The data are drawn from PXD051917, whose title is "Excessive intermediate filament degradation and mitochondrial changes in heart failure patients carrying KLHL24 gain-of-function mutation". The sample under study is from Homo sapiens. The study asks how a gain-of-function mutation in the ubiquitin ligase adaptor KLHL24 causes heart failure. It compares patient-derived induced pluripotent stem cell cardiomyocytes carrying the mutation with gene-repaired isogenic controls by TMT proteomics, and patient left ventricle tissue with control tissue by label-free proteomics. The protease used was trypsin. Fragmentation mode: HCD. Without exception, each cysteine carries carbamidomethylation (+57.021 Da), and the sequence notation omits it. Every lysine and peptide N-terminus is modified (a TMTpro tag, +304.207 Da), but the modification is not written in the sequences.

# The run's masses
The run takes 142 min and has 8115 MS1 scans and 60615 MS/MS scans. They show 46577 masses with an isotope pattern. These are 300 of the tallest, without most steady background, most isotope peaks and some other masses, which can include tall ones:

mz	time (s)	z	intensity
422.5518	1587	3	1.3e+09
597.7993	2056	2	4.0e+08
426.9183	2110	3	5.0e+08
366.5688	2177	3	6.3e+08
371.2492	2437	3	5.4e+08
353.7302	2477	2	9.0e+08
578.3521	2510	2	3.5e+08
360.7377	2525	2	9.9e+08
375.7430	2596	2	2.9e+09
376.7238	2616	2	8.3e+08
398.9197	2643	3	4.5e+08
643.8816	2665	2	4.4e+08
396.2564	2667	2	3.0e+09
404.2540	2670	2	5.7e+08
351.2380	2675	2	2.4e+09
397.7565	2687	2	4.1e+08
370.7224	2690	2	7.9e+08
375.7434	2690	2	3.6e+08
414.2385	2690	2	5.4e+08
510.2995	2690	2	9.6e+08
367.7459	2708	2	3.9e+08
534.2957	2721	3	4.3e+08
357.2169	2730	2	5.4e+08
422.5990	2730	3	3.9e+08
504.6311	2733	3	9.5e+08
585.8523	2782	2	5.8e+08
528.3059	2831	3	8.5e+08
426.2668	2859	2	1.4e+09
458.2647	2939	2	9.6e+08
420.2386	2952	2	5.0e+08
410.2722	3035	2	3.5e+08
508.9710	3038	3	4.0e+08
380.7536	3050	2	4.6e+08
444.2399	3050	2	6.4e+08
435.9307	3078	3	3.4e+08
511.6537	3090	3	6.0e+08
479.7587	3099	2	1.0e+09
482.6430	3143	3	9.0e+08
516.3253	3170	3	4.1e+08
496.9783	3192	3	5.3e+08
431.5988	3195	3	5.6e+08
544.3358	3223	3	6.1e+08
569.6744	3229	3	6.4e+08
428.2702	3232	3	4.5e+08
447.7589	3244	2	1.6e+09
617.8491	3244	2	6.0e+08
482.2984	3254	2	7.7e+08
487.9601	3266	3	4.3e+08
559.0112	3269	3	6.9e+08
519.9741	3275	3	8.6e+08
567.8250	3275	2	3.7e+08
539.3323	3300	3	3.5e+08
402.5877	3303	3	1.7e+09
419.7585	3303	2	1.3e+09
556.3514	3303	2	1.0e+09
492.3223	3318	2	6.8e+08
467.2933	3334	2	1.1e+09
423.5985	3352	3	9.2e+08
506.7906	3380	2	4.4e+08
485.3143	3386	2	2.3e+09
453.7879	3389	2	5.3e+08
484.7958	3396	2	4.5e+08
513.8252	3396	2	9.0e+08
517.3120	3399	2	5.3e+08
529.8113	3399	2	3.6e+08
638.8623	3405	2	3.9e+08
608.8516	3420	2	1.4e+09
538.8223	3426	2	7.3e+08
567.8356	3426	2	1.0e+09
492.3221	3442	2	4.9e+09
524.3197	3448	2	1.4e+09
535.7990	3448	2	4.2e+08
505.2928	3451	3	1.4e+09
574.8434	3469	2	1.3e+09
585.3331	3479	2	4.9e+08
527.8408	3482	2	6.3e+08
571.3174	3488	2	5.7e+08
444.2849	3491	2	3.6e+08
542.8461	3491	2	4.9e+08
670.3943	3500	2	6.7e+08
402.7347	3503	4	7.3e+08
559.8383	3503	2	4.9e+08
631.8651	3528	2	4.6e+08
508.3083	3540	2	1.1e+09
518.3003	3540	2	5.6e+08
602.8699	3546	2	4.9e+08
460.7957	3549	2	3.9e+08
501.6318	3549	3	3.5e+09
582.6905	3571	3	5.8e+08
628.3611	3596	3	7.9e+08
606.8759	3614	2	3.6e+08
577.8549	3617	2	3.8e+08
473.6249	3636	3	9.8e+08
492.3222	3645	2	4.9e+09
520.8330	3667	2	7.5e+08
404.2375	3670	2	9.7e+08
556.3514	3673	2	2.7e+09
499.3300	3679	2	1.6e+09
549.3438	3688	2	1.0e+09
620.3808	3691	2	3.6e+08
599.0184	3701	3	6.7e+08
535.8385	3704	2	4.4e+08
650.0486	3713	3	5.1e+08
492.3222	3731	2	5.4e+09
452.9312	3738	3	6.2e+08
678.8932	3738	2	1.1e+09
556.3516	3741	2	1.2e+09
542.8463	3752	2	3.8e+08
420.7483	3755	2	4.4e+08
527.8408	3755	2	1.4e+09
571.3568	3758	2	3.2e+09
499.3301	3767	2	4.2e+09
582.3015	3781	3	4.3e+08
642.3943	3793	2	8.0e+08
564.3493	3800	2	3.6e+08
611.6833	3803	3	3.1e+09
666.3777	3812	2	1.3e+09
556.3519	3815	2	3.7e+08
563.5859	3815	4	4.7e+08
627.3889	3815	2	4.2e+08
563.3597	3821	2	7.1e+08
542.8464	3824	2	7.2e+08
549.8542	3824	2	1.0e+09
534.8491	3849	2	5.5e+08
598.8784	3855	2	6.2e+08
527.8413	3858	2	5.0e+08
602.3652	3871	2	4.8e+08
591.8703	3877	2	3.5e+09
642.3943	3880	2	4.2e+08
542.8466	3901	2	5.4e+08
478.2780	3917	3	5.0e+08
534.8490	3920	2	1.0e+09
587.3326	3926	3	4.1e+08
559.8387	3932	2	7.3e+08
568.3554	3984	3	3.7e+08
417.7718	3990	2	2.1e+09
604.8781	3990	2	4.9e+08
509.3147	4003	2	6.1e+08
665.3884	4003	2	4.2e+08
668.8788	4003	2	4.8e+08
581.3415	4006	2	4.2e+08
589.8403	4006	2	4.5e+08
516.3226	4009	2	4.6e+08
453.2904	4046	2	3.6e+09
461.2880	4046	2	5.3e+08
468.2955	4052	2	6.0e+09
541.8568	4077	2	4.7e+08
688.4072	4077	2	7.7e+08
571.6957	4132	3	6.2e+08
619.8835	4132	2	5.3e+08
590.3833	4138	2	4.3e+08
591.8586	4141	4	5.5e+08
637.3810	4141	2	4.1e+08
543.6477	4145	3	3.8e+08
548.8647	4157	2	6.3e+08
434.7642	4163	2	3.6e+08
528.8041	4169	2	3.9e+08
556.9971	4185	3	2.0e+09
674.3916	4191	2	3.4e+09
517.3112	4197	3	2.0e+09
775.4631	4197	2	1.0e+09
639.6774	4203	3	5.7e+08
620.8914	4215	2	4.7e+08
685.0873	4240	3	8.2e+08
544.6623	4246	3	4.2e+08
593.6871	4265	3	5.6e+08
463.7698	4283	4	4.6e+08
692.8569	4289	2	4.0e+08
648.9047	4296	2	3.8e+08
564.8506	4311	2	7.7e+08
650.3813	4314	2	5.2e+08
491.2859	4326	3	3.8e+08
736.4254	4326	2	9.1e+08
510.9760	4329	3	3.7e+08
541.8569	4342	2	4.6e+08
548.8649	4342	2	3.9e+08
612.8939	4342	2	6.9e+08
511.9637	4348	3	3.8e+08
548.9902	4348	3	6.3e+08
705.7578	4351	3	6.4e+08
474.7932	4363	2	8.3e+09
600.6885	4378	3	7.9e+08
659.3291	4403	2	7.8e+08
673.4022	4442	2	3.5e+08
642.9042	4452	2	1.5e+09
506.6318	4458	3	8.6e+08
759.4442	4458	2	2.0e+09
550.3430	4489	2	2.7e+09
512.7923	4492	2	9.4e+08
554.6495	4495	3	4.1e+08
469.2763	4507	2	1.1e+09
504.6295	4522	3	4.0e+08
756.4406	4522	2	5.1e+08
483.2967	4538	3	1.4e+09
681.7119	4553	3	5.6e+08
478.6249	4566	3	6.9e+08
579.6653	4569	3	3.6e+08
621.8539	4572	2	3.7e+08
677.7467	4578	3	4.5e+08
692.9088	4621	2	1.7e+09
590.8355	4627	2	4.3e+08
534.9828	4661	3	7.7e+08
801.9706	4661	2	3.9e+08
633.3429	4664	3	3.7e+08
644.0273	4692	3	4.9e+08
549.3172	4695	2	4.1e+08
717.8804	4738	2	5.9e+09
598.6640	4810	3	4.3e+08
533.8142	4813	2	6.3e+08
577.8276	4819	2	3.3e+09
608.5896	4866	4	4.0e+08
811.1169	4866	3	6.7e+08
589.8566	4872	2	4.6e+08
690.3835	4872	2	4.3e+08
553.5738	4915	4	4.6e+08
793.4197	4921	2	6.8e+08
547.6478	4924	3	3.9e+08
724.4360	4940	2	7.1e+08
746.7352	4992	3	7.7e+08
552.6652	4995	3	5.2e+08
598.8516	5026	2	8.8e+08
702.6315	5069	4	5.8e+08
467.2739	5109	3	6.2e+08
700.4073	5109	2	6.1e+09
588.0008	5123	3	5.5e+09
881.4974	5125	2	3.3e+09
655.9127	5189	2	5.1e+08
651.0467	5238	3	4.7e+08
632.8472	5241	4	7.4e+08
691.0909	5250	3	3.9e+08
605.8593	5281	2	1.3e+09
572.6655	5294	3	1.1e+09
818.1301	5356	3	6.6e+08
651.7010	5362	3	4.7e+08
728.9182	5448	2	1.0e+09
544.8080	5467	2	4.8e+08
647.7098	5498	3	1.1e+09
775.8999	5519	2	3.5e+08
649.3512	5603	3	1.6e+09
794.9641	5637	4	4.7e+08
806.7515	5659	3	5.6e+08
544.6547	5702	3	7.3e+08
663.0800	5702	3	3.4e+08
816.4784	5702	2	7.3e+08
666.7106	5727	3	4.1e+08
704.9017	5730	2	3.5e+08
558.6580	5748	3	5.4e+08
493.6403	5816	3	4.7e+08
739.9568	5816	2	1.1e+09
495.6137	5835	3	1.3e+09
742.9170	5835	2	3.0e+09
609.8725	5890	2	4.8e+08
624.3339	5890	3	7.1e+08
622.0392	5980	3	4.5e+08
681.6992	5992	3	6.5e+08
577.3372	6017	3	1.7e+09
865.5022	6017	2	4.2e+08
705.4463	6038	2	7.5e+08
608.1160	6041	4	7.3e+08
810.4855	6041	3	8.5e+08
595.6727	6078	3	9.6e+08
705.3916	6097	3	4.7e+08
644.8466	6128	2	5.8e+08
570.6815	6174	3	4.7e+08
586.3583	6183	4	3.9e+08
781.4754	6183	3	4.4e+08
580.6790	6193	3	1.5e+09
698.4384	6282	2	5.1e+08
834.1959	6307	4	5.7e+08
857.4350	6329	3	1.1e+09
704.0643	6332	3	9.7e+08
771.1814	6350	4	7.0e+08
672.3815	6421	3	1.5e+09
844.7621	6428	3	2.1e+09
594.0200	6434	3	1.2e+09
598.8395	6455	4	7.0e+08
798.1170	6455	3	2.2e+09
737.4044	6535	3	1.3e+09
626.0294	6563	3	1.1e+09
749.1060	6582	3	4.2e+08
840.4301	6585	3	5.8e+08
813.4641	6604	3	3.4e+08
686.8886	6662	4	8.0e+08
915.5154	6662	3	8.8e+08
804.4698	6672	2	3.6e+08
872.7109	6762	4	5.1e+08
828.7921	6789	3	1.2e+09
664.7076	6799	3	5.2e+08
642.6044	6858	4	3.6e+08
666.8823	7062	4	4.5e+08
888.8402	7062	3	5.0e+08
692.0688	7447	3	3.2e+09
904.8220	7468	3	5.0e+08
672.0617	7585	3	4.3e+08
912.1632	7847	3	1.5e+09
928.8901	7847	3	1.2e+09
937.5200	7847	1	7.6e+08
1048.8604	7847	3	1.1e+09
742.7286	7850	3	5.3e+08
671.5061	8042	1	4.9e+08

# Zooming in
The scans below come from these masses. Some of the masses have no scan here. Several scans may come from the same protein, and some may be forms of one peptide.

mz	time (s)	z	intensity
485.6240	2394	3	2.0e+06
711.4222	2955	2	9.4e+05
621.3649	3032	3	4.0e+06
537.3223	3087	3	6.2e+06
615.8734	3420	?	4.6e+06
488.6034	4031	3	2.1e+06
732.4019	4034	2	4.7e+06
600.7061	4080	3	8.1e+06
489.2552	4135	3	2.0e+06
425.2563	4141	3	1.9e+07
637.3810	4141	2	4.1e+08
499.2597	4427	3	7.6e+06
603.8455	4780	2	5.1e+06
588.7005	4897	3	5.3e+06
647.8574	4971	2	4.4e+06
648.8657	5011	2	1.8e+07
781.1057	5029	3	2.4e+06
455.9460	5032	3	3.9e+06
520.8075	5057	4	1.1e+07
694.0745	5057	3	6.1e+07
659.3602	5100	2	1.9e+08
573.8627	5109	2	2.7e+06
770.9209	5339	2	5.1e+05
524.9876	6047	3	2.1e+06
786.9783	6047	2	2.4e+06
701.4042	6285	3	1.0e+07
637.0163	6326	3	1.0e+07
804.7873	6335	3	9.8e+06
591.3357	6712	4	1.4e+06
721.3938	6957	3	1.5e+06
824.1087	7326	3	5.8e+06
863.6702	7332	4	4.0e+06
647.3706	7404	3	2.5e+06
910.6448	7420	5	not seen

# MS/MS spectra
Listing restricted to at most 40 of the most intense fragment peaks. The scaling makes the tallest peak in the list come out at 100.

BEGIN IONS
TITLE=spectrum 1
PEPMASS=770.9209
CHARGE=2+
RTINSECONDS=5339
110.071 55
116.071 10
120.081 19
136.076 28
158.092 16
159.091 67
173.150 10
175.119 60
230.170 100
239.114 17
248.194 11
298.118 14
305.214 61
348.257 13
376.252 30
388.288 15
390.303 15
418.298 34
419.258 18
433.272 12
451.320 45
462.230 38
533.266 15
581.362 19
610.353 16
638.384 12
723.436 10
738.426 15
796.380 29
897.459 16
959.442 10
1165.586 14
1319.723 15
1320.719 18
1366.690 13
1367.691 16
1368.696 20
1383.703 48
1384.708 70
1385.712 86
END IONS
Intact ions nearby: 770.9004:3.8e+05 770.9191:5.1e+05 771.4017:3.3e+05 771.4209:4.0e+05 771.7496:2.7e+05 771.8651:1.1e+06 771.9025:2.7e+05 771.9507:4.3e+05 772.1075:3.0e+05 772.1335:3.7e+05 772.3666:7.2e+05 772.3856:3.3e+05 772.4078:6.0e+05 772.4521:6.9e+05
Call: AFSLVGETQER, probability 0.99
Peak labels: {"y1": 175.119, "y4": 533.266, "y10": 1165.586, "b1": 376.252, "b3": 610.353, "b4": 723.436, "y1-17": 158.092, "a1": 348.257, "imm F": 120.081, "whole tag": 305.214}

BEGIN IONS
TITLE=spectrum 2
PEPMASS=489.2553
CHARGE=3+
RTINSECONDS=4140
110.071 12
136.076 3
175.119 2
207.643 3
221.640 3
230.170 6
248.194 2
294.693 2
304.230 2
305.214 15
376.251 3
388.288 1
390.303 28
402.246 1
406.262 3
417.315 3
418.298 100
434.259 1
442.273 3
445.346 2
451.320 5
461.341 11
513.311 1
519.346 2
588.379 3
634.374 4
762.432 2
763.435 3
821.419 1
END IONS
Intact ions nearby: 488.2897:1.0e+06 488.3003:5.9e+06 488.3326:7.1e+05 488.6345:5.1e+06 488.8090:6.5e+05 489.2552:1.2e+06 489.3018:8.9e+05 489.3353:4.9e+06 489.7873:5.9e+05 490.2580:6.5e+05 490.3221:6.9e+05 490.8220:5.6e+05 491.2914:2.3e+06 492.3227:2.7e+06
Call: HAYSWDINR, probability 0.90
Peak labels: {"y1": 175.119, "y3": 402.246, "b1": 442.273, "b1^2+": 221.640, "b2": 513.311, "imm H": 110.071, "imm Y": 136.076, "whole tag": 305.214}

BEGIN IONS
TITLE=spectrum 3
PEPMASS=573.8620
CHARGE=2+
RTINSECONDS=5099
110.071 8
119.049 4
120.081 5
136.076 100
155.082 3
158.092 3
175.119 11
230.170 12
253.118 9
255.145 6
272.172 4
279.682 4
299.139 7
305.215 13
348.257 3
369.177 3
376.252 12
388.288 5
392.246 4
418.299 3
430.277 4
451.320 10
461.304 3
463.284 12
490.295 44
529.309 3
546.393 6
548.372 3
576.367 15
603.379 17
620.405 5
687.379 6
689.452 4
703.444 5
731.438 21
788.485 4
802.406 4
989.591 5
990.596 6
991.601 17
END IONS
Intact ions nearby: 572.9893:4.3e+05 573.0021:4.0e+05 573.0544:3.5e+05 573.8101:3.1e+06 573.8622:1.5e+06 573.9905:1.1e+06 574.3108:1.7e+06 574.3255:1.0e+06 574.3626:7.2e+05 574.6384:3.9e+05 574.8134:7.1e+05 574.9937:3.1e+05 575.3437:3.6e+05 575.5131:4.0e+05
Call: IVAEAIAR, probability 0.90
Peak labels: {"y1": 175.119, "y4": 430.277, "b1": 418.299, "b5": 788.485, "y1-17": 158.092, "whole tag": 305.215}

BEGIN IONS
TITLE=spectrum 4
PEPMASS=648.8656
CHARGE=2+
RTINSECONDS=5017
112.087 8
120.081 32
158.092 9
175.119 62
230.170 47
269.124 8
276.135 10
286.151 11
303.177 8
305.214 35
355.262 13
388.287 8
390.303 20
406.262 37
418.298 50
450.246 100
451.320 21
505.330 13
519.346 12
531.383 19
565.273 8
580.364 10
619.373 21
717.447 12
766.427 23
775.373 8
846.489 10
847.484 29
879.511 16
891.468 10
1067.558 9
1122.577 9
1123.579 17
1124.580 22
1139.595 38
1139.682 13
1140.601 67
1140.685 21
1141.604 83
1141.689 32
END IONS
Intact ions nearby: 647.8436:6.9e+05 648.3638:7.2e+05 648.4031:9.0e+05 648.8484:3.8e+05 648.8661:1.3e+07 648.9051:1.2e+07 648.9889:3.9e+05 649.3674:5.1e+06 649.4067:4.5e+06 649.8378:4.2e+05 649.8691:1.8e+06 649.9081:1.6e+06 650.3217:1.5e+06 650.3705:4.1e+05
Call: TVNLDFQR, probability 0.99
Peak labels: {"y1": 175.119, "y2": 303.177, "y3": 450.246, "y4": 565.273, "y7": 891.468, "b1": 406.262, "b2": 505.330, "b3": 619.373, "b5": 847.484, "y1-17": 158.092, "y2-17": 286.151, "y6-17": 775.373, "imm R-17": 112.087, "imm F": 120.081, "whole tag": 305.214}

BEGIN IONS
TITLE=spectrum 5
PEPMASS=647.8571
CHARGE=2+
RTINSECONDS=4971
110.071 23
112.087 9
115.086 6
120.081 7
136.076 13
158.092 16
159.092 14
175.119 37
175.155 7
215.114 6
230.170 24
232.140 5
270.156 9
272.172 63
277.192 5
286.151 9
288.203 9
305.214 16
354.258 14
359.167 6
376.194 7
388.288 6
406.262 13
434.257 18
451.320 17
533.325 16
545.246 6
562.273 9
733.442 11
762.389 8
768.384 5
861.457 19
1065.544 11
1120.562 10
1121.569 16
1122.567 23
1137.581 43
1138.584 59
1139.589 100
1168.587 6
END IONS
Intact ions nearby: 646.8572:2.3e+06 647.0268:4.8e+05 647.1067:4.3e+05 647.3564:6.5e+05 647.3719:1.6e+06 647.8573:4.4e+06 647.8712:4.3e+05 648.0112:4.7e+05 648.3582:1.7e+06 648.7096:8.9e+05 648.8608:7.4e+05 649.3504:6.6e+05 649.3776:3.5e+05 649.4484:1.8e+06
Call: EVISWGSGR, probability 0.99
Peak labels: {"y1": 175.119, "y2": 232.140, "y4": 376.194, "y5": 562.273, "y7": 762.389, "y8": 861.457, "b1": 434.257, "b2": 533.325, "b4": 733.442, "y1-17": 158.092, "y2-17": 215.114, "y4-17": 359.167, "y5-17": 545.246, "a1": 406.262, "imm R-17": 112.087, "imm W": 159.092, "whole tag": 305.214}

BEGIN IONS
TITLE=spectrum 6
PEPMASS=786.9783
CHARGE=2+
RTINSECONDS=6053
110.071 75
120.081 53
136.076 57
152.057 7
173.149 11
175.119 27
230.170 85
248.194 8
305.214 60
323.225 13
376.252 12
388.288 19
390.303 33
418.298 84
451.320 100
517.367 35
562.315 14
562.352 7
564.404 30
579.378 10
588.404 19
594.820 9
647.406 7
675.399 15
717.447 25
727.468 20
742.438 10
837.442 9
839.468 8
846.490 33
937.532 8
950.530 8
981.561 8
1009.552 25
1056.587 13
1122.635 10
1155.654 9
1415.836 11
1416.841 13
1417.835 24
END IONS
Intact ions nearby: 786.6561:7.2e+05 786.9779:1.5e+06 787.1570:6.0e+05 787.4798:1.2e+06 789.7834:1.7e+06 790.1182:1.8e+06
Call: LVAEEYLK, probability 0.99
Peak labels: {"y1": 451.320, "y2": 564.404, "y3": 727.468, "y6": 1056.587, "y7": 1155.654, "b1": 418.298, "b2": 517.367, "b3": 588.404, "b4": 717.447, "b5": 846.490, "b6": 1009.552, "b7": 1122.635, "a1": 390.303, "a6": 981.561, "imm Y": 136.076, "whole tag": 305.214}

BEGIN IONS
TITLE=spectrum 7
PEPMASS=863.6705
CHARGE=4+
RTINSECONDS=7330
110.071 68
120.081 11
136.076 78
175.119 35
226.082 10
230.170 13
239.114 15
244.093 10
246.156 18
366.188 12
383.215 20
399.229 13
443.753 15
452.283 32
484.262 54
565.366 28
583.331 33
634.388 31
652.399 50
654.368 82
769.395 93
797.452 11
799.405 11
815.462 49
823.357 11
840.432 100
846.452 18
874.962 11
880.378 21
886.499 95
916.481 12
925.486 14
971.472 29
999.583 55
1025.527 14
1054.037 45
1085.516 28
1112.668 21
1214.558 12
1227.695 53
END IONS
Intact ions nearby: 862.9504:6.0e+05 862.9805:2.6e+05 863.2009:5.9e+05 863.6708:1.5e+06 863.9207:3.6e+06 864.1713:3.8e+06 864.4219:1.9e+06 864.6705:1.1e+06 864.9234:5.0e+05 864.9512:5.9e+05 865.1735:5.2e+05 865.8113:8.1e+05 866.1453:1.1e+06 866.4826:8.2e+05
Call: FLSYALIDPTHEGTAEGMENMADAVTHAR, probability 0.99
Peak labels: {"y1": 175.119, "y2": 246.156, "y3": 383.215, "y4": 484.262, "y5": 583.331, "y6": 654.368, "y7": 769.395, "y8": 840.432, "y9": 971.472, "y10": 1085.516, "y11": 1214.558, "b1": 452.283, "b2": 565.366, "b3": 652.399, "b4": 815.462, "b5": 886.499, "b6": 999.583, "b7": 1112.668, "b8": 1227.695, "b12^2+": 846.452, "b13^2+": 874.962, "b14^2+": 925.486, "b16^2+": 1025.527, "b17^2+": 1054.037, "y3-17": 366.188, "b3-18": 634.388, "b4-18": 797.452, "b14-18^2+": 916.481, "EN-18 internal": 226.082, "TH internal": 239.114, "EN internal": 244.093, "imm H": 110.071, "imm F": 120.081, "imm Y": 136.076}

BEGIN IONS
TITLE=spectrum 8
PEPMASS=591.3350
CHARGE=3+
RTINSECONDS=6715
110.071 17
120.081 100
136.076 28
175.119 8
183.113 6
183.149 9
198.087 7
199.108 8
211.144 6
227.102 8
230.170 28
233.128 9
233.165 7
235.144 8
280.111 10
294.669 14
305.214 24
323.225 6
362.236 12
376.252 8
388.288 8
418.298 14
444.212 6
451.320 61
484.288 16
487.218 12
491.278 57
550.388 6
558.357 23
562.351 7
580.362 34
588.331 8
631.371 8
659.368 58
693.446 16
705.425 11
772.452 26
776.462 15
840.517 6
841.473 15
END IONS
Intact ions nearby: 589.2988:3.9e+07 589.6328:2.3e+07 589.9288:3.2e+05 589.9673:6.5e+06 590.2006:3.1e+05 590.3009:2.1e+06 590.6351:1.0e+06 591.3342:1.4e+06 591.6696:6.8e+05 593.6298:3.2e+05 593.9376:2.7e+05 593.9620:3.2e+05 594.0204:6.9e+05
Call: ADPALCFLEK, probability 0.99
Peak labels: {"y1": 451.320, "y2": 580.362, "y3": 693.446, "y4": 840.517, "b1": 376.252, "b2": 491.278, "b3": 588.331, "b4": 659.368, "b5": 772.452, "y2-18": 562.351, "a4": 631.371, "imm F": 120.081, "whole tag": 305.214}

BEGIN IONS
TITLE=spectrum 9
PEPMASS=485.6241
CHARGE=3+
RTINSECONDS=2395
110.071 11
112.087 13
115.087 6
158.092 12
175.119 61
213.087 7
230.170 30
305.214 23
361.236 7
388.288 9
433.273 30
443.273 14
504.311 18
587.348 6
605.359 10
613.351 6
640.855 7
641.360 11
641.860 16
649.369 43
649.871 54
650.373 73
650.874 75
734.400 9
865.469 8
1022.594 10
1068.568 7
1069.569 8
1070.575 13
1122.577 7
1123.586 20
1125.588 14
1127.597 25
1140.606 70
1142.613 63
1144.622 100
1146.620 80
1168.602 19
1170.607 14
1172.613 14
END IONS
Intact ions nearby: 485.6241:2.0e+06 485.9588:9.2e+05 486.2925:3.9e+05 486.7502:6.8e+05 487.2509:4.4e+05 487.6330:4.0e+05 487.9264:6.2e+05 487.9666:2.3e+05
Call: QATENKR, probability 0.99
Peak labels: {"y1": 175.119, "y3^2+": 361.236, "y6": 1022.594, "b1": 433.273, "b2": 504.311, "b3": 605.359, "b4": 734.400, "y1-17": 158.092, "b3-18": 587.348, "imm R-17": 112.087, "whole tag": 305.214}

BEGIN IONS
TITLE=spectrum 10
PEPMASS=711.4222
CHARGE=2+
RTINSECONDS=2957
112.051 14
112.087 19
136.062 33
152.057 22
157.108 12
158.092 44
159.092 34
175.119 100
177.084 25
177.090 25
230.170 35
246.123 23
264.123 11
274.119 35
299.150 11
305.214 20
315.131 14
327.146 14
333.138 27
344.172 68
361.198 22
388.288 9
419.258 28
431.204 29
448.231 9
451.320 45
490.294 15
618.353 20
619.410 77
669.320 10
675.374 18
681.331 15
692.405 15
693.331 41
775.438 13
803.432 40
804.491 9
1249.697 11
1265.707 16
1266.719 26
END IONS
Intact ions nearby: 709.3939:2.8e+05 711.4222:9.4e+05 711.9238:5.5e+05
Call: NAQGQPAK, probability 0.99
Peak labels: {"y1": 451.320, "y3": 619.410, "y5": 804.491, "b1": 419.258, "b2": 490.294, "b3": 618.353, "b4": 675.374, "b5": 803.432, "a5": 775.438, "whole tag": 305.214}

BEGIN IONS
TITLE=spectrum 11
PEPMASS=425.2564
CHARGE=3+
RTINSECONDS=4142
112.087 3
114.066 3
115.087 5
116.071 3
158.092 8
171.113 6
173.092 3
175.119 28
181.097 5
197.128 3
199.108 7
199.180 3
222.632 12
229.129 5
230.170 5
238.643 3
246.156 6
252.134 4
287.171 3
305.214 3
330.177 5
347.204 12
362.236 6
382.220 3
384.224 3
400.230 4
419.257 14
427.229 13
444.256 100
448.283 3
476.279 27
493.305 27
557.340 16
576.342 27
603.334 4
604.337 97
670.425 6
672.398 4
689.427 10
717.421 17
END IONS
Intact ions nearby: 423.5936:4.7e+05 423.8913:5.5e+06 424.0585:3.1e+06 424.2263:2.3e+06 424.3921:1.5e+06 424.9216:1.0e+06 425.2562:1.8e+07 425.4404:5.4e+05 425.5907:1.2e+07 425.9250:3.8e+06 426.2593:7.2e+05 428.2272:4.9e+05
Call: GGGQIIPTAR, probability 0.99
Peak labels: {"y1": 175.119, "y2": 246.156, "y3": 347.204, "y4": 444.256, "y4^2+": 222.632, "y5": 557.340, "y6": 670.425, "b1": 362.236, "b2": 419.257, "b3": 476.279, "b4": 604.337, "b5": 717.421, "y1-17": 158.092, "y2-17": 229.129, "y3-17": 330.177, "y4-17": 427.229, "a3": 448.283, "a4": 576.342, "a5": 689.427, "PT-28 internal": 171.113, "TA internal": 173.092, "PT-18 internal": 181.097, "PT internal": 199.108, "imm R-17": 112.087, "whole tag": 305.214}

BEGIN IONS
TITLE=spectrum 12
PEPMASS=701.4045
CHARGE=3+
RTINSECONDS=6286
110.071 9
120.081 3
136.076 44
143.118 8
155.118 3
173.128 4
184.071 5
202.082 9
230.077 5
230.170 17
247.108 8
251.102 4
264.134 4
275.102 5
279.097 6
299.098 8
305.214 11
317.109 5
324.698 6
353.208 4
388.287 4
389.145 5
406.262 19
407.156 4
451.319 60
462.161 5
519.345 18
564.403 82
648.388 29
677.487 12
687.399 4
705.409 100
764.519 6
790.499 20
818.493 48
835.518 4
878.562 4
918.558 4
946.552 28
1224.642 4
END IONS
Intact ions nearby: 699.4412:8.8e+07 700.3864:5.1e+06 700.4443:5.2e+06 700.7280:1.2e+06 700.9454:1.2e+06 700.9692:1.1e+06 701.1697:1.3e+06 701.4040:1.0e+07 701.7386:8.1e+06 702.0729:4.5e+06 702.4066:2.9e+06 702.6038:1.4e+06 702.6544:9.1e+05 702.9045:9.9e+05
Call: TLEGIQYDNSILK, probability 0.99
Peak labels: {"y1": 451.319, "y2": 564.403, "y3": 677.487, "y4": 764.519, "y5": 878.562, "b1": 406.262, "b2": 519.345, "b3": 648.388, "b4": 705.409, "b5": 818.493, "b6": 946.552, "b8": 1224.642, "b4-18": 687.399, "a5": 790.499, "a6": 918.558, "NS-18 internal": 184.071, "NS internal": 202.082, "DN internal": 230.077, "YD-28 internal": 251.102, "YD internal": 279.097, "DNS-18 internal": 299.098, "DNS internal": 317.109, "QYD internal": 407.156, "imm Y": 136.076, "whole tag": 305.214}

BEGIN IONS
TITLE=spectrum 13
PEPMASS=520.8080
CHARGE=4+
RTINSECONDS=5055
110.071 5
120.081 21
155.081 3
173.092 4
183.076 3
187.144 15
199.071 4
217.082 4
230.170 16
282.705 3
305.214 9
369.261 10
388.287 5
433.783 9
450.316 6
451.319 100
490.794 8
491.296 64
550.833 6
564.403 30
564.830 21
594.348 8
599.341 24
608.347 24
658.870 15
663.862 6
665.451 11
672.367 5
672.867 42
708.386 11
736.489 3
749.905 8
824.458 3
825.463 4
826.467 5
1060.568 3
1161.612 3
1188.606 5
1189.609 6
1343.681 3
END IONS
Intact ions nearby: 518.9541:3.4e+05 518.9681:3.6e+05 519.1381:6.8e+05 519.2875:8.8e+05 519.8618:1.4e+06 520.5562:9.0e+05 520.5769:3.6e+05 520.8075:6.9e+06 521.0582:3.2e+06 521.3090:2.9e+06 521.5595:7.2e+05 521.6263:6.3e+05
Call: KEDFSEATLK, probability 0.99
Peak labels: {"y1": 451.319, "y2": 564.403, "y2^2+": 282.705, "y3": 665.451, "y4": 736.489, "b1^2+": 369.261, "b2^2+": 433.783, "b3^2+": 491.296, "b4^2+": 564.830, "b5^2+": 608.347, "b6^2+": 672.867, "b7^2+": 708.386, "b5-18^2+": 599.341, "b6-18^2+": 663.862, "b8-18^2+": 749.905, "AT-18 internal": 155.081, "AT internal": 173.092, "SE-18 internal": 199.071, "SE internal": 217.082, "imm F": 120.081, "whole tag": 305.214}

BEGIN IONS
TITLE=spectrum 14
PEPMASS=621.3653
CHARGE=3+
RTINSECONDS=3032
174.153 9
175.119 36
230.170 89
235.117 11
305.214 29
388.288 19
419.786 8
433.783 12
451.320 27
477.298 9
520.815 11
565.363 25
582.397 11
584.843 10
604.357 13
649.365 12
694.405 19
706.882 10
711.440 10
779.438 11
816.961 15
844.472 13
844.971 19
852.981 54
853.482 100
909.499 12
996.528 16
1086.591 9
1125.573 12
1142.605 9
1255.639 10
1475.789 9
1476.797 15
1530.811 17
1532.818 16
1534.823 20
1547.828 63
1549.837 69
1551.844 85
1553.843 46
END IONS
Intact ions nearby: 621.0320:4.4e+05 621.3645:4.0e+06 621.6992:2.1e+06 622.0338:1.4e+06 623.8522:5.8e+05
Call: KESSQENK, probability 0.99
Peak labels: {"y1": 451.320, "y2": 565.363, "y3": 694.405, "y5": 909.499, "y6": 996.528, "y7": 1125.573, "b2^2+": 433.783, "b3^2+": 477.298, "b4^2+": 520.815, "b5^2+": 584.843, "b6^2+": 649.365, "whole tag": 305.214}

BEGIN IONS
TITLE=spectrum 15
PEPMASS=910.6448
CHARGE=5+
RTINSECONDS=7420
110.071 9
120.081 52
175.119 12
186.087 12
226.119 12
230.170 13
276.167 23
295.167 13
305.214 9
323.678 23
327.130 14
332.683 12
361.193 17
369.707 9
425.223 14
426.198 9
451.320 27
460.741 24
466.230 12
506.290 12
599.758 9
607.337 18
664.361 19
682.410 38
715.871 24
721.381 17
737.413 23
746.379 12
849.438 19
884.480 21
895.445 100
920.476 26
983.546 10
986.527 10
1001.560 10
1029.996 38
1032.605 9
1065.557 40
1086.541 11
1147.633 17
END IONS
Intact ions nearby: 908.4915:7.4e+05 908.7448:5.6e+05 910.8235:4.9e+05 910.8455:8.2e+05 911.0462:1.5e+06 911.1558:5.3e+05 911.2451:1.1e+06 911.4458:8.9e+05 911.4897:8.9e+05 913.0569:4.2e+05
Call: SNTGGQAFPQCVFDHWQILPGDPFDNSSRPSQVVAETR, probability 0.90
Peak labels: {"y1": 175.119, "y2": 276.167, "y9": 986.527, "y13^2+": 715.871, "y16^2+": 895.445, "y19^2+": 1029.996, "y20^2+": 1086.541, "b2": 506.290, "b3": 607.337, "b4": 664.361, "b5": 721.381, "b6": 849.438, "b7": 920.476, "GQ internal": 186.087, "PQ internal": 226.119, "imm H": 110.071, "imm F": 120.081, "whole tag": 305.214}
Probably mixed in: GM[Oxidation]SLNLEPDNVGVVVFGNDK (3+, m/z 910.15): y1 451.320, y4 737.413, y5 884.480, y6 983.546, b7 1065.557

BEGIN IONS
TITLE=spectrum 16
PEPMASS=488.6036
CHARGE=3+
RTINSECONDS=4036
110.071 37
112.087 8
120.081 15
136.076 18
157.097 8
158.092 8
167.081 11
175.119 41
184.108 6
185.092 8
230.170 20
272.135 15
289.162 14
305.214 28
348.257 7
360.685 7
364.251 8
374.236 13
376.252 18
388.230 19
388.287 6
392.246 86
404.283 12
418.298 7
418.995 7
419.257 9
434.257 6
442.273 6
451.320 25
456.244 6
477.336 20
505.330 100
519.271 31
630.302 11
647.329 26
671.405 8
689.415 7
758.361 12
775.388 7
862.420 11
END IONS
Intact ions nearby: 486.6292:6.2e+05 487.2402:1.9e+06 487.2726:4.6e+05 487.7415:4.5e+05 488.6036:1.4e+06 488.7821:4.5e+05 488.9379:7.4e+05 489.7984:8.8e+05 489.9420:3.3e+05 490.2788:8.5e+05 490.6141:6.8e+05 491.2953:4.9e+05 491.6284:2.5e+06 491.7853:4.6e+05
Call: SLPSQQMVNR, probability 0.99
Peak labels: {"y1": 175.119, "y2": 289.162, "y3": 388.230, "y4": 519.271, "y5": 647.329, "y6": 775.388, "y7": 862.420, "b1": 392.246, "b2": 505.330, "b4": 689.415, "y1-17": 158.092, "y2-17": 272.135, "y5-17": 630.302, "y6-17": 758.361, "b4-18": 671.405, "a1": 364.251, "a2": 477.336, "PS-28 internal": 157.097, "PS-18 internal": 167.081, "PS internal": 185.092, "imm R-17": 112.087, "whole tag": 305.214}

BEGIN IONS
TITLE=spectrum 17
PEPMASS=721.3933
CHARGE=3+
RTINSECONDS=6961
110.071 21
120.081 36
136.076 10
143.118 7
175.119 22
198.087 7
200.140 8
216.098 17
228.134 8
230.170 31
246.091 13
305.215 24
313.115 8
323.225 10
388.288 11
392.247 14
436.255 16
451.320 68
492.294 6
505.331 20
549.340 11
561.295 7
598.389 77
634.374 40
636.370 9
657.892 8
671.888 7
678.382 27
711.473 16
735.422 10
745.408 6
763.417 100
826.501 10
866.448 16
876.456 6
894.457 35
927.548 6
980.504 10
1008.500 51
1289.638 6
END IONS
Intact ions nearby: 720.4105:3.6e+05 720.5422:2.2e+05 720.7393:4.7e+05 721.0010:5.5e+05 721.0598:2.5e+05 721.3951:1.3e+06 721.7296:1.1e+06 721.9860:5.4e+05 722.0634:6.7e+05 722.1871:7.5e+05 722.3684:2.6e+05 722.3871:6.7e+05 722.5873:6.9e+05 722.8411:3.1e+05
Call: SLEEMNINTDIFK, probability 0.99
Peak labels: {"y1": 451.320, "y2": 598.389, "y3": 711.473, "y4": 826.501, "y5": 927.548, "b1": 392.247, "b2": 505.331, "b3": 634.374, "b4": 763.417, "b5": 894.457, "b6": 1008.500, "b4-18": 745.408, "a4": 735.422, "a6": 980.504, "NT-18 internal": 198.087, "NI-28 internal": 200.140, "NT internal": 216.098, "NI internal": 228.134, "MN internal": 246.091, "imm F": 120.081, "whole tag": 305.215}

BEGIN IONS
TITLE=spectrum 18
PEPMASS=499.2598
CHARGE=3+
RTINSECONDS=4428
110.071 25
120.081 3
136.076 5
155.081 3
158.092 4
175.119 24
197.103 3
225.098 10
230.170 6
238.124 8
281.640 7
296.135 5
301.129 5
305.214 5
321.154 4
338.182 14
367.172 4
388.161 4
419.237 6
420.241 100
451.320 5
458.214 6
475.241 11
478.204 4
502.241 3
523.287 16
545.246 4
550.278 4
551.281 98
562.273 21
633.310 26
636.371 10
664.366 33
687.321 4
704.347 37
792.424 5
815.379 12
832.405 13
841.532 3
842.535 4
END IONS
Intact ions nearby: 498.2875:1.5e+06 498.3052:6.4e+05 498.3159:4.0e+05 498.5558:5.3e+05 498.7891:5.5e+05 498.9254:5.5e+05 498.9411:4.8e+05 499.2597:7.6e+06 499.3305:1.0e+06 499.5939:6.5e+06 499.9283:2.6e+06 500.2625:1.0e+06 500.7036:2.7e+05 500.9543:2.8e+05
Call: DMLQAASHYR, probability 0.99
Peak labels: {"y1": 175.119, "y2": 338.182, "y3": 475.241, "y3^2+": 238.124, "y4": 562.273, "y4^2+": 281.640, "y5": 633.310, "y6": 704.347, "y7": 832.405, "b1": 420.241, "b2": 551.281, "b3": 664.366, "b4": 792.424, "y1-17": 158.092, "y2-17": 321.154, "y3-17": 458.214, "y4-17": 545.246, "y6-17": 687.321, "y7-17": 815.379, "a2": 523.287, "a3": 636.371, "SH-28 internal": 197.103, "SH internal": 225.098, "ASH internal": 296.135, "HY internal": 301.129, "AASH internal": 367.172, "SHY internal": 388.161, "imm H": 110.071, "imm Y": 136.076, "whole tag": 305.214}

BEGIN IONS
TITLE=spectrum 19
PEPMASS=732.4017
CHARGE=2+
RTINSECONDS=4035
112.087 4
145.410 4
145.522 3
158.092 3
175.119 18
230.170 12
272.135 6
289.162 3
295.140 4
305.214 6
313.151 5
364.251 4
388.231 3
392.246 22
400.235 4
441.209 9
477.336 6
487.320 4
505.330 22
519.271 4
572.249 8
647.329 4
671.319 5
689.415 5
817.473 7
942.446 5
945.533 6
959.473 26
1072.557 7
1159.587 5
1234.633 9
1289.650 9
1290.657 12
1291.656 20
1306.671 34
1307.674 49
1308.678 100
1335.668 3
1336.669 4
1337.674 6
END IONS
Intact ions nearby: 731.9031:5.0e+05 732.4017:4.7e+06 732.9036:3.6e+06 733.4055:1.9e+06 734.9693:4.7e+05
Same neutral mass as scan 16, in a different charge state and at about the same time. Shared peaks include that scan's b1, b2, b4, y1, y2, y3, y4 and y5.
Call: SLPSQQMVNR, probability 0.99
Peak labels: {"y1": 175.119, "y2": 289.162, "y3": 388.231, "y4": 519.271, "y5": 647.329, "y8": 959.473, "y9": 1072.557, "b1": 392.246, "b2": 505.330, "b4": 689.415, "b5": 817.473, "b6": 945.533, "y1-17": 158.092, "y2-17": 272.135, "y8-17": 942.446, "b2-18": 487.320, "a1": 364.251, "a2": 477.336, "PSQ-18 internal": 295.140, "PSQ internal": 313.151, "PSQQ internal": 441.209, "PSQQM internal": 572.249, "PSQQMV internal": 671.319, "imm R-17": 112.087, "whole tag": 305.214}

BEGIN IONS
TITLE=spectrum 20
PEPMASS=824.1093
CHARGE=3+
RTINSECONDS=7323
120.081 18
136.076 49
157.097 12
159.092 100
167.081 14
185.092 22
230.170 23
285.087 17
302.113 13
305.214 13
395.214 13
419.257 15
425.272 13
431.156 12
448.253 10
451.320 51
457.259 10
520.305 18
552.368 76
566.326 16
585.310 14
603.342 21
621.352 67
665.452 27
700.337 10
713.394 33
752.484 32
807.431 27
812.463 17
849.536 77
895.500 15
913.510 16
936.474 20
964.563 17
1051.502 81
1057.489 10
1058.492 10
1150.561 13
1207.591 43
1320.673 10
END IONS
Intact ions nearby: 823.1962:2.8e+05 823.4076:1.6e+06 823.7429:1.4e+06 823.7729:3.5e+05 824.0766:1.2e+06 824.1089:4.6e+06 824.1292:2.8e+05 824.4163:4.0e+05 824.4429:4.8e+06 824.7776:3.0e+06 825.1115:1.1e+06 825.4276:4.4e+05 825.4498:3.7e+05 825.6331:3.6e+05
Call: NTTWEDVGLWDPSLTK, probability 0.99
Peak labels: {"y1": 451.320, "y2": 552.368, "y3": 665.452, "y4": 752.484, "y5": 849.536, "y5^2+": 425.272, "y6": 964.563, "b1": 419.257, "b2": 520.305, "b3": 621.352, "b4": 807.431, "b5": 936.474, "b6": 1051.502, "b7": 1150.561, "b8": 1207.591, "b9": 1320.673, "b3-18": 603.342, "VG internal": 157.097, "PS-18 internal": 167.081, "PS internal": 185.092, "WD internal": 302.113, "WED internal": 431.156, "imm W": 159.092, "whole tag": 305.214}

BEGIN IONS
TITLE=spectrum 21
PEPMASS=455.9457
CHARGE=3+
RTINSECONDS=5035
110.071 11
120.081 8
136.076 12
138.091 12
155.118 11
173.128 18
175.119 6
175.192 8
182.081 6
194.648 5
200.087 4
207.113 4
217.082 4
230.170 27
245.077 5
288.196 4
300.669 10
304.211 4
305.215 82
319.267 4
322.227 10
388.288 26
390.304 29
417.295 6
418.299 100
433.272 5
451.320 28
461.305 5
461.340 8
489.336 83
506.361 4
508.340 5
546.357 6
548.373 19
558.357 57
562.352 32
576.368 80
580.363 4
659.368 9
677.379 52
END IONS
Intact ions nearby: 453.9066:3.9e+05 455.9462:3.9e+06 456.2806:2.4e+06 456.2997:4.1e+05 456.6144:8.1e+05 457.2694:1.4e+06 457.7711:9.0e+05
Call: IPVGDEK, probability 0.45
Peak labels: {"y1": 451.320, "y2": 580.363, "b1": 418.299, "y2-18": 562.352, "y3-18": 677.379, "a1": 390.304, "whole tag": 305.215}

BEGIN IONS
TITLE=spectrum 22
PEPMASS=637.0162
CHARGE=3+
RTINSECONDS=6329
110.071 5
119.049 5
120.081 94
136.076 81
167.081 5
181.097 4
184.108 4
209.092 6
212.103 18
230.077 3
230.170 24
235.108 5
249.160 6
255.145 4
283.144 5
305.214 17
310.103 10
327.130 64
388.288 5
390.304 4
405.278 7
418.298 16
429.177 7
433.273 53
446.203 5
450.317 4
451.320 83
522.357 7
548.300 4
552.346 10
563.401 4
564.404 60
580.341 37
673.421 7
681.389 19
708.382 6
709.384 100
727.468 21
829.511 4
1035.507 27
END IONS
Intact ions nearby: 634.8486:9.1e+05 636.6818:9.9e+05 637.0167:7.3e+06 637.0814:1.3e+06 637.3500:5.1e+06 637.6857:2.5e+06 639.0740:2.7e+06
Call: QFEPNDFYLK, probability 0.99
Peak labels: {"y1": 451.320, "y2": 564.404, "y3": 727.468, "b1": 433.273, "b2": 580.341, "b3": 709.384, "b6": 1035.507, "a1": 405.278, "a2": 552.346, "a3": 681.389, "PN-28 internal": 184.108, "PN internal": 212.103, "ND internal": 230.077, "PND internal": 327.130, "imm F": 120.081, "imm Y": 136.076, "whole tag": 305.214}

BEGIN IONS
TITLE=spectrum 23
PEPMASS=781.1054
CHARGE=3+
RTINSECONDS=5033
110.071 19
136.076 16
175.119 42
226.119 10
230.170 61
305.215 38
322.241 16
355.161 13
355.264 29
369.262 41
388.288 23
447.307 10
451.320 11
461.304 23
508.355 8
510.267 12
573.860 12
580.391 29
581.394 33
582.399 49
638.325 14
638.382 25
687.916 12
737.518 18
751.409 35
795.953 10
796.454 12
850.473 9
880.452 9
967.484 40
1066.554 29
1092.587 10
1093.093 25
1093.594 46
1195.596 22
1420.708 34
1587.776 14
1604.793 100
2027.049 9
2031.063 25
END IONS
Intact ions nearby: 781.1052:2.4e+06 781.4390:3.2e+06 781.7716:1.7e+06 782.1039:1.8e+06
Call: KPSPQEVSELQATYR, probability 0.99
Peak labels: {"y1": 175.119, "y4": 510.267, "y5": 638.325, "y6": 751.409, "y7": 880.452, "y8": 967.484, "y9": 1066.554, "y10": 1195.596, "y12": 1420.708, "y14": 1604.793, "b1": 737.518, "b1^2+": 369.262, "b3^2+": 461.304, "b5^2+": 573.860, "b6^2+": 638.382, "b7^2+": 687.916, "b9^2+": 795.953, "y14-17": 1587.776, "PQ internal": 226.119, "PQE internal": 355.161, "imm Y": 136.076, "whole tag": 305.215, "b9^2+ iso1": 796.454}

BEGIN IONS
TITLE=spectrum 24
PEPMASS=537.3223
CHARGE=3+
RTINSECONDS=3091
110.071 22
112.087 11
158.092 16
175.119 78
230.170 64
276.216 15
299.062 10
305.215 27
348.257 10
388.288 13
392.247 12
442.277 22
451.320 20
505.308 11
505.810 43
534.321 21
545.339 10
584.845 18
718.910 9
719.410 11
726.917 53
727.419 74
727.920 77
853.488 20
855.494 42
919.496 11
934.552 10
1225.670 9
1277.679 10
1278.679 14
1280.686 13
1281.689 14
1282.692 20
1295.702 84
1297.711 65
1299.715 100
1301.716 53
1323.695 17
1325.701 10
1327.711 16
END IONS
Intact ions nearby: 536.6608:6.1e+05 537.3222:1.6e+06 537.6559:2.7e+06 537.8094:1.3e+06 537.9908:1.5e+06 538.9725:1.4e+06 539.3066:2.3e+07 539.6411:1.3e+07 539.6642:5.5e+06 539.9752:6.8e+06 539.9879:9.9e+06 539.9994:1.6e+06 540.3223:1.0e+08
Call: SEGGKTPVAR, probability 0.99
Peak labels: {"y1": 175.119, "y4": 442.277, "y8^2+": 545.339, "b1": 392.247, "b5^2+": 534.321, "b6^2+": 584.845, "y1-17": 158.092, "imm R-17": 112.087, "whole tag": 305.215}

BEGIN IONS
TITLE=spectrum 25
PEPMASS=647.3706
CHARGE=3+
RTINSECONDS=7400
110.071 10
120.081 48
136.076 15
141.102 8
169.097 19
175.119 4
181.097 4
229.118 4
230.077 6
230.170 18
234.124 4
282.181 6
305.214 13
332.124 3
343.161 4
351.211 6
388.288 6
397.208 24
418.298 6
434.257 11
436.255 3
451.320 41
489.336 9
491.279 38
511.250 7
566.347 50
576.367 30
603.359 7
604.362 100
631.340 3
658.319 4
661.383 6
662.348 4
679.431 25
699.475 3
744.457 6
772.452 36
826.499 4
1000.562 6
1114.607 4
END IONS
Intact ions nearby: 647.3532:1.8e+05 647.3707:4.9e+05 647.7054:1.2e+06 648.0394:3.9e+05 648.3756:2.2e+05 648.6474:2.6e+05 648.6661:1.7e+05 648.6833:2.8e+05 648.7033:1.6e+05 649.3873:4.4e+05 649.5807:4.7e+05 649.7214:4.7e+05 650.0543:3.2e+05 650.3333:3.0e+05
Call: EGIPALDNFLDK, probability 0.99
Peak labels: {"y1": 451.320, "y2": 566.347, "y3": 679.431, "y4": 826.499, "b1": 434.257, "b2": 491.279, "b3": 604.362, "b5": 772.452, "b7": 1000.562, "b8": 1114.607, "a3": 576.367, "a5": 744.457, "PA-28 internal": 141.102, "PA internal": 169.097, "LD internal": 229.118, "DN internal": 230.077, "IPA internal": 282.181, "LDN internal": 343.161, "PALD internal": 397.208, "PALDN internal": 511.250, "PALDNF internal": 658.319, "imm F": 120.081, "whole tag": 305.214}

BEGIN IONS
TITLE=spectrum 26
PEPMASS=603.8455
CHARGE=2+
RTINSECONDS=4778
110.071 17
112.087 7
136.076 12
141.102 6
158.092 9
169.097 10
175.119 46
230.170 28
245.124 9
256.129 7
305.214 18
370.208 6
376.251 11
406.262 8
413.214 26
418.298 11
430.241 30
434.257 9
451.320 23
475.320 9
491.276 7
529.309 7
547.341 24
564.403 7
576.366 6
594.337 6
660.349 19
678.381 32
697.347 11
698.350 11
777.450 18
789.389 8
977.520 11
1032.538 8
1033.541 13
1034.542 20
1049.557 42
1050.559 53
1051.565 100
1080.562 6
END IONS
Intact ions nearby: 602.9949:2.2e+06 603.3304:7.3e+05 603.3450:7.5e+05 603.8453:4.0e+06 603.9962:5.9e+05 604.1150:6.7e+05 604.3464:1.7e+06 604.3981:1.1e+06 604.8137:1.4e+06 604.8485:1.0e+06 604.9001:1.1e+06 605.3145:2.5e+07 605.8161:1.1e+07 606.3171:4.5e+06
Call: LEMVPASR, probability 0.99
Peak labels: {"y1": 175.119, "y4": 430.241, "y5": 529.309, "y6": 660.349, "y7": 789.389, "b1": 418.298, "b2": 547.341, "b3": 678.381, "b4": 777.450, "y1-17": 158.092, "y2-17": 245.124, "y4-17": 413.214, "PAS internal": 256.129, "imm R-17": 112.087, "whole tag": 305.214}

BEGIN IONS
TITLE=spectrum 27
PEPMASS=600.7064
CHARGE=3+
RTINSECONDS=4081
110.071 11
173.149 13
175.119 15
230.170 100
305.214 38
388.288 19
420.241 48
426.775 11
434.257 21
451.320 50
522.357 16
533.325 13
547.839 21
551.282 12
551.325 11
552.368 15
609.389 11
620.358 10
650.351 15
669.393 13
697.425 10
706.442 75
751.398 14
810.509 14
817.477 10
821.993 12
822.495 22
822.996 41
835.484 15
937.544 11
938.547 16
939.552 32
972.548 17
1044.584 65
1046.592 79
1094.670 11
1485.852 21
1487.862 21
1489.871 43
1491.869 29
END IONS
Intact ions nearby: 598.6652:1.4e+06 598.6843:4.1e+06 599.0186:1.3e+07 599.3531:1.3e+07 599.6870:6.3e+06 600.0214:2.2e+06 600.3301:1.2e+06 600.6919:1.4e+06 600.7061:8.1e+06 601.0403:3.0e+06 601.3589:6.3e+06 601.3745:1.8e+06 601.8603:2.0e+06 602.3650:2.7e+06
Call: DKIEPSAK, probability 0.99
Peak labels: {"y1": 451.320, "y2": 522.357, "y3": 609.389, "y4": 706.442, "y5": 835.484, "b1": 420.241, "b2^2+": 426.775, "b4": 1094.670, "b4^2+": 547.839, "y5-18": 817.477, "whole tag": 305.214}

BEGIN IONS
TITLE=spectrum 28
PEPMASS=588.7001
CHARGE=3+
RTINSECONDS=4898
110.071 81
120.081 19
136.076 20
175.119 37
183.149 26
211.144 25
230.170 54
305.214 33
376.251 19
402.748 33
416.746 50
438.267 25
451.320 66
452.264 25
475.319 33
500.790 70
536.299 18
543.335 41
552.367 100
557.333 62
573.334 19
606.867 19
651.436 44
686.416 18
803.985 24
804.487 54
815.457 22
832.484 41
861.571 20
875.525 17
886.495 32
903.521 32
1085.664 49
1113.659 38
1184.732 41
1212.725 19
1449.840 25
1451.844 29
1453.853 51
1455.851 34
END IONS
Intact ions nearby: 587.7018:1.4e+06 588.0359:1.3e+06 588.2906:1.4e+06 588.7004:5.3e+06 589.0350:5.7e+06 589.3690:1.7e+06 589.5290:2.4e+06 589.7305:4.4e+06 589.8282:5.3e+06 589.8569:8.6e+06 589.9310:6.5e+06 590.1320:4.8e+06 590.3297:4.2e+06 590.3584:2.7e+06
Call: RLEEAPLVTK, probability 0.99
Peak labels: {"y1": 451.320, "y2": 552.367, "y3": 651.436, "y5": 861.571, "b4": 832.484, "b4^2+": 416.746, "b5": 903.521, "b5^2+": 452.264, "b6^2+": 500.790, "b7": 1113.659, "b7^2+": 557.333, "b8": 1212.725, "b8^2+": 606.867, "b3-17": 686.416, "b4-17": 815.457, "b5-17": 886.495, "a4": 804.487, "a5": 875.525, "a7": 1085.664, "a8": 1184.732, "PL-28 internal": 183.149, "PL internal": 211.144, "whole tag": 305.214}

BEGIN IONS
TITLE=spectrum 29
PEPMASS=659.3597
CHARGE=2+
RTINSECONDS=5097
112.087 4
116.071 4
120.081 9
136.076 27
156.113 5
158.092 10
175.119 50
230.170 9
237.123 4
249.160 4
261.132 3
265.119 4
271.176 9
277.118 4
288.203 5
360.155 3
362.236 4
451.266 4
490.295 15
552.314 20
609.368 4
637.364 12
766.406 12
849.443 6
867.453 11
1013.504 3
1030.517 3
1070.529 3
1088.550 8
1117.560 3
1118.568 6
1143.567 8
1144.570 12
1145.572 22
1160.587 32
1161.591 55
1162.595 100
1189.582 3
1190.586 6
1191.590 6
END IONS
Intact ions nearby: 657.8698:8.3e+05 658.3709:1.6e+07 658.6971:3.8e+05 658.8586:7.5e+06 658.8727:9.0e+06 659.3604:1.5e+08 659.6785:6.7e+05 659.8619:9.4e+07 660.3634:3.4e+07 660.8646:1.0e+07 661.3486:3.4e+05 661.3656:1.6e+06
Call: GQFETYLR, probability 0.99
Peak labels: {"y1": 175.119, "y2": 288.203, "y3": 451.266, "y4": 552.314, "b1": 362.236, "b2": 490.295, "b3": 637.364, "b4": 766.406, "b5": 867.453, "b6": 1030.517, "y1-17": 158.092, "y2-17": 271.176, "b5-18": 849.443, "a3": 609.368, "imm R-17": 112.087, "imm F": 120.081, "imm Y": 136.076}

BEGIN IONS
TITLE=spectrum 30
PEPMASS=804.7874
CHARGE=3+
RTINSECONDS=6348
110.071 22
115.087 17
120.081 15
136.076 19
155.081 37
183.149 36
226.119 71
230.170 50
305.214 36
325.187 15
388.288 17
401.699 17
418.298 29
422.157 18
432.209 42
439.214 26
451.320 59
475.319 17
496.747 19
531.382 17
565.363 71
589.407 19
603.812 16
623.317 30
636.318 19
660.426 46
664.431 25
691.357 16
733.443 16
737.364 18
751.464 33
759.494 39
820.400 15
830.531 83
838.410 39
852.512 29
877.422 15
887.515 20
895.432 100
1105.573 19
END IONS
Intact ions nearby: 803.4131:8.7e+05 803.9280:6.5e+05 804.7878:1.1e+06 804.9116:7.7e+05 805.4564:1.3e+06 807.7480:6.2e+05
Call: SEDTTGPITGLALTSVNK, probability 0.99
Peak labels: {"y1": 451.320, "y2": 565.363, "y3": 664.431, "y4": 751.464, "y5": 852.512, "b3": 636.318, "b4": 737.364, "b5": 838.410, "b6": 895.432, "b8": 1105.573, "b5-18": 820.400, "b6-18": 877.422, "whole tag": 305.214}

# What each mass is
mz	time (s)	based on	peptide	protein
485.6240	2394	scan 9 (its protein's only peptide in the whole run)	QATENKR	HAUS4 (rests on one peptide)
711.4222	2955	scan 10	NAQGQPAK	CHD8
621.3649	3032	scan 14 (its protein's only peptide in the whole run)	KESSQENK	TVP23B (or a close relative) (rests on one peptide)
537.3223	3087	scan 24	SEGGKTPVAR	IKBIP (or a close relative)
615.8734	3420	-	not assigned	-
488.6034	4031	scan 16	SLPSQQMVNR	ADNP
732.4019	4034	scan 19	SLPSQQMVNR	ADNP
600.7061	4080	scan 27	DKIEPSAK	ATXN2
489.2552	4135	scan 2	HAYSWDINR	NUP133
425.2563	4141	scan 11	GGGQIIPTAR	EEF2 (or a close relative)
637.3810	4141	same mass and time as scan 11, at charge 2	GGGQIIPTAR	EEF2 (or a close relative)
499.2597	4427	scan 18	DMLQAASHYR	NUP133
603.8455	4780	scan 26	LEMVPASR	ASPSCR1
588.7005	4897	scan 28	RLEEAPLVTK	ASPSCR1
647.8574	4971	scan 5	EVISWGSGR	ATXN2
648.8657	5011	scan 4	TVNLDFQR	ASAH1
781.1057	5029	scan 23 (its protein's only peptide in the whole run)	KPSPQEVSELQATYR	TRIP4 (rests on one peptide)
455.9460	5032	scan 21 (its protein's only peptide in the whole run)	IPVGDEK (only a guess)	DNAH10, if the peptide is right (rests on one peptide)
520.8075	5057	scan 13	KEDFSEATLK	TP53I3
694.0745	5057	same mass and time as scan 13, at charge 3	KEDFSEATLK	TP53I3
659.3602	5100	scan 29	GQFETYLR	ASAH1
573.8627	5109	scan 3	IVAEAIAR	CHD8
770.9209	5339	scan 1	AFSLVGETQER	PSD3
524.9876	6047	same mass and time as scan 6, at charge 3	LVAEEYLK	PSD3
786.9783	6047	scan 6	LVAEEYLK	PSD3
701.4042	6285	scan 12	TLEGIQYDNSILK	IKBIP
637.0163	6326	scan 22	QFEPNDFYLK	ADNP
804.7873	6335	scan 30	SEDTTGPITGLALTSVNK	GBF1
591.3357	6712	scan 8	ADPALCFLEK	CHD8 (or a close relative)
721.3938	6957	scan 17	SLEEMNINTDIFK	IKBIP
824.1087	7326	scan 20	NTTWEDVGLWDPSLTK	ADNP
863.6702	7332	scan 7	FLSYALIDPTHEGTAEGMENMADAVTHAR	GBF1
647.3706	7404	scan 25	EGIPALDNFLDK	EEF2
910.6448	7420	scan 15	SNTGGQAFPQCVFDHWQILPGDPFDNSSRPSQVVAETR	EEF2

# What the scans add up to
- Scans 1 and 6: 2 peptides of PH and SEC7 domain-containing protein 3 (PSD3, Q9NYI0). These scans cover residues 616-623 and 642-652 of its 1048 residues.
- Scans 2 and 18: 2 peptides of Nuclear pore complex protein Nup133 (NUP133, Q8WUM0). These scans cover residues 306-314 and 734-743 of its 1156 residues.
- Scans 3, 8 and 10: 3 peptides of Chromodomain-helicase-DNA-binding protein 8 (CHD8, Q9HCK8). These scans cover residues 329-336, 464-471 and 1650-1659 of its 2581 residues. 1 of the peptides could also come from a close relative.
- Scans 4 and 29: 2 peptides of Acid ceramidase (ASAH1, Q13510). These scans cover residues 186-193 and 379-386 of its 395 residues.
- Scans 5 and 27: 2 peptides of Ataxin-2 (ATXN2, Q99700). These scans cover residues 502-510 and 834-841 of its 1313 residues.
- Scans 7 and 30: 2 peptides of Golgi-specific brefeldin A-resistance guanine nucleotide exchange factor 1 (GBF1, Q92538). These scans cover residues 74-120 of its 1860 residues.
- Scans 11, 15 and 25: 3 peptides of Elongation factor 2 (EEF2, P13639). These scans cover residues 717-726, 802-839 and 846-857 of its 858 residues. 1 of the peptides could also come from a close relative.
- Scans 12, 17 and 24: 3 peptides of Isoform 4 of Inhibitor of nuclear factor kappa-B kinase-interacting protein (IKBIP, Q70UQ0-4). These scans cover residues 24-33, 162-174 and 324-336 of its 377 residues. 1 of the peptides could also come from a close relative.
- Scans 16, 19, 20 and 22: 3 peptides of Activity-dependent neuroprotector homeobox protein (ADNP, Q9H2P0). These scans cover residues 40-65 and 297-306 of its 1102 residues.
- Scans 26 and 28: 2 peptides of Tether containing UBX domain for GLUT4 (ASPSCR1, Q9BZE9). These scans cover residues 76-83 and 365-374 of its 553 residues.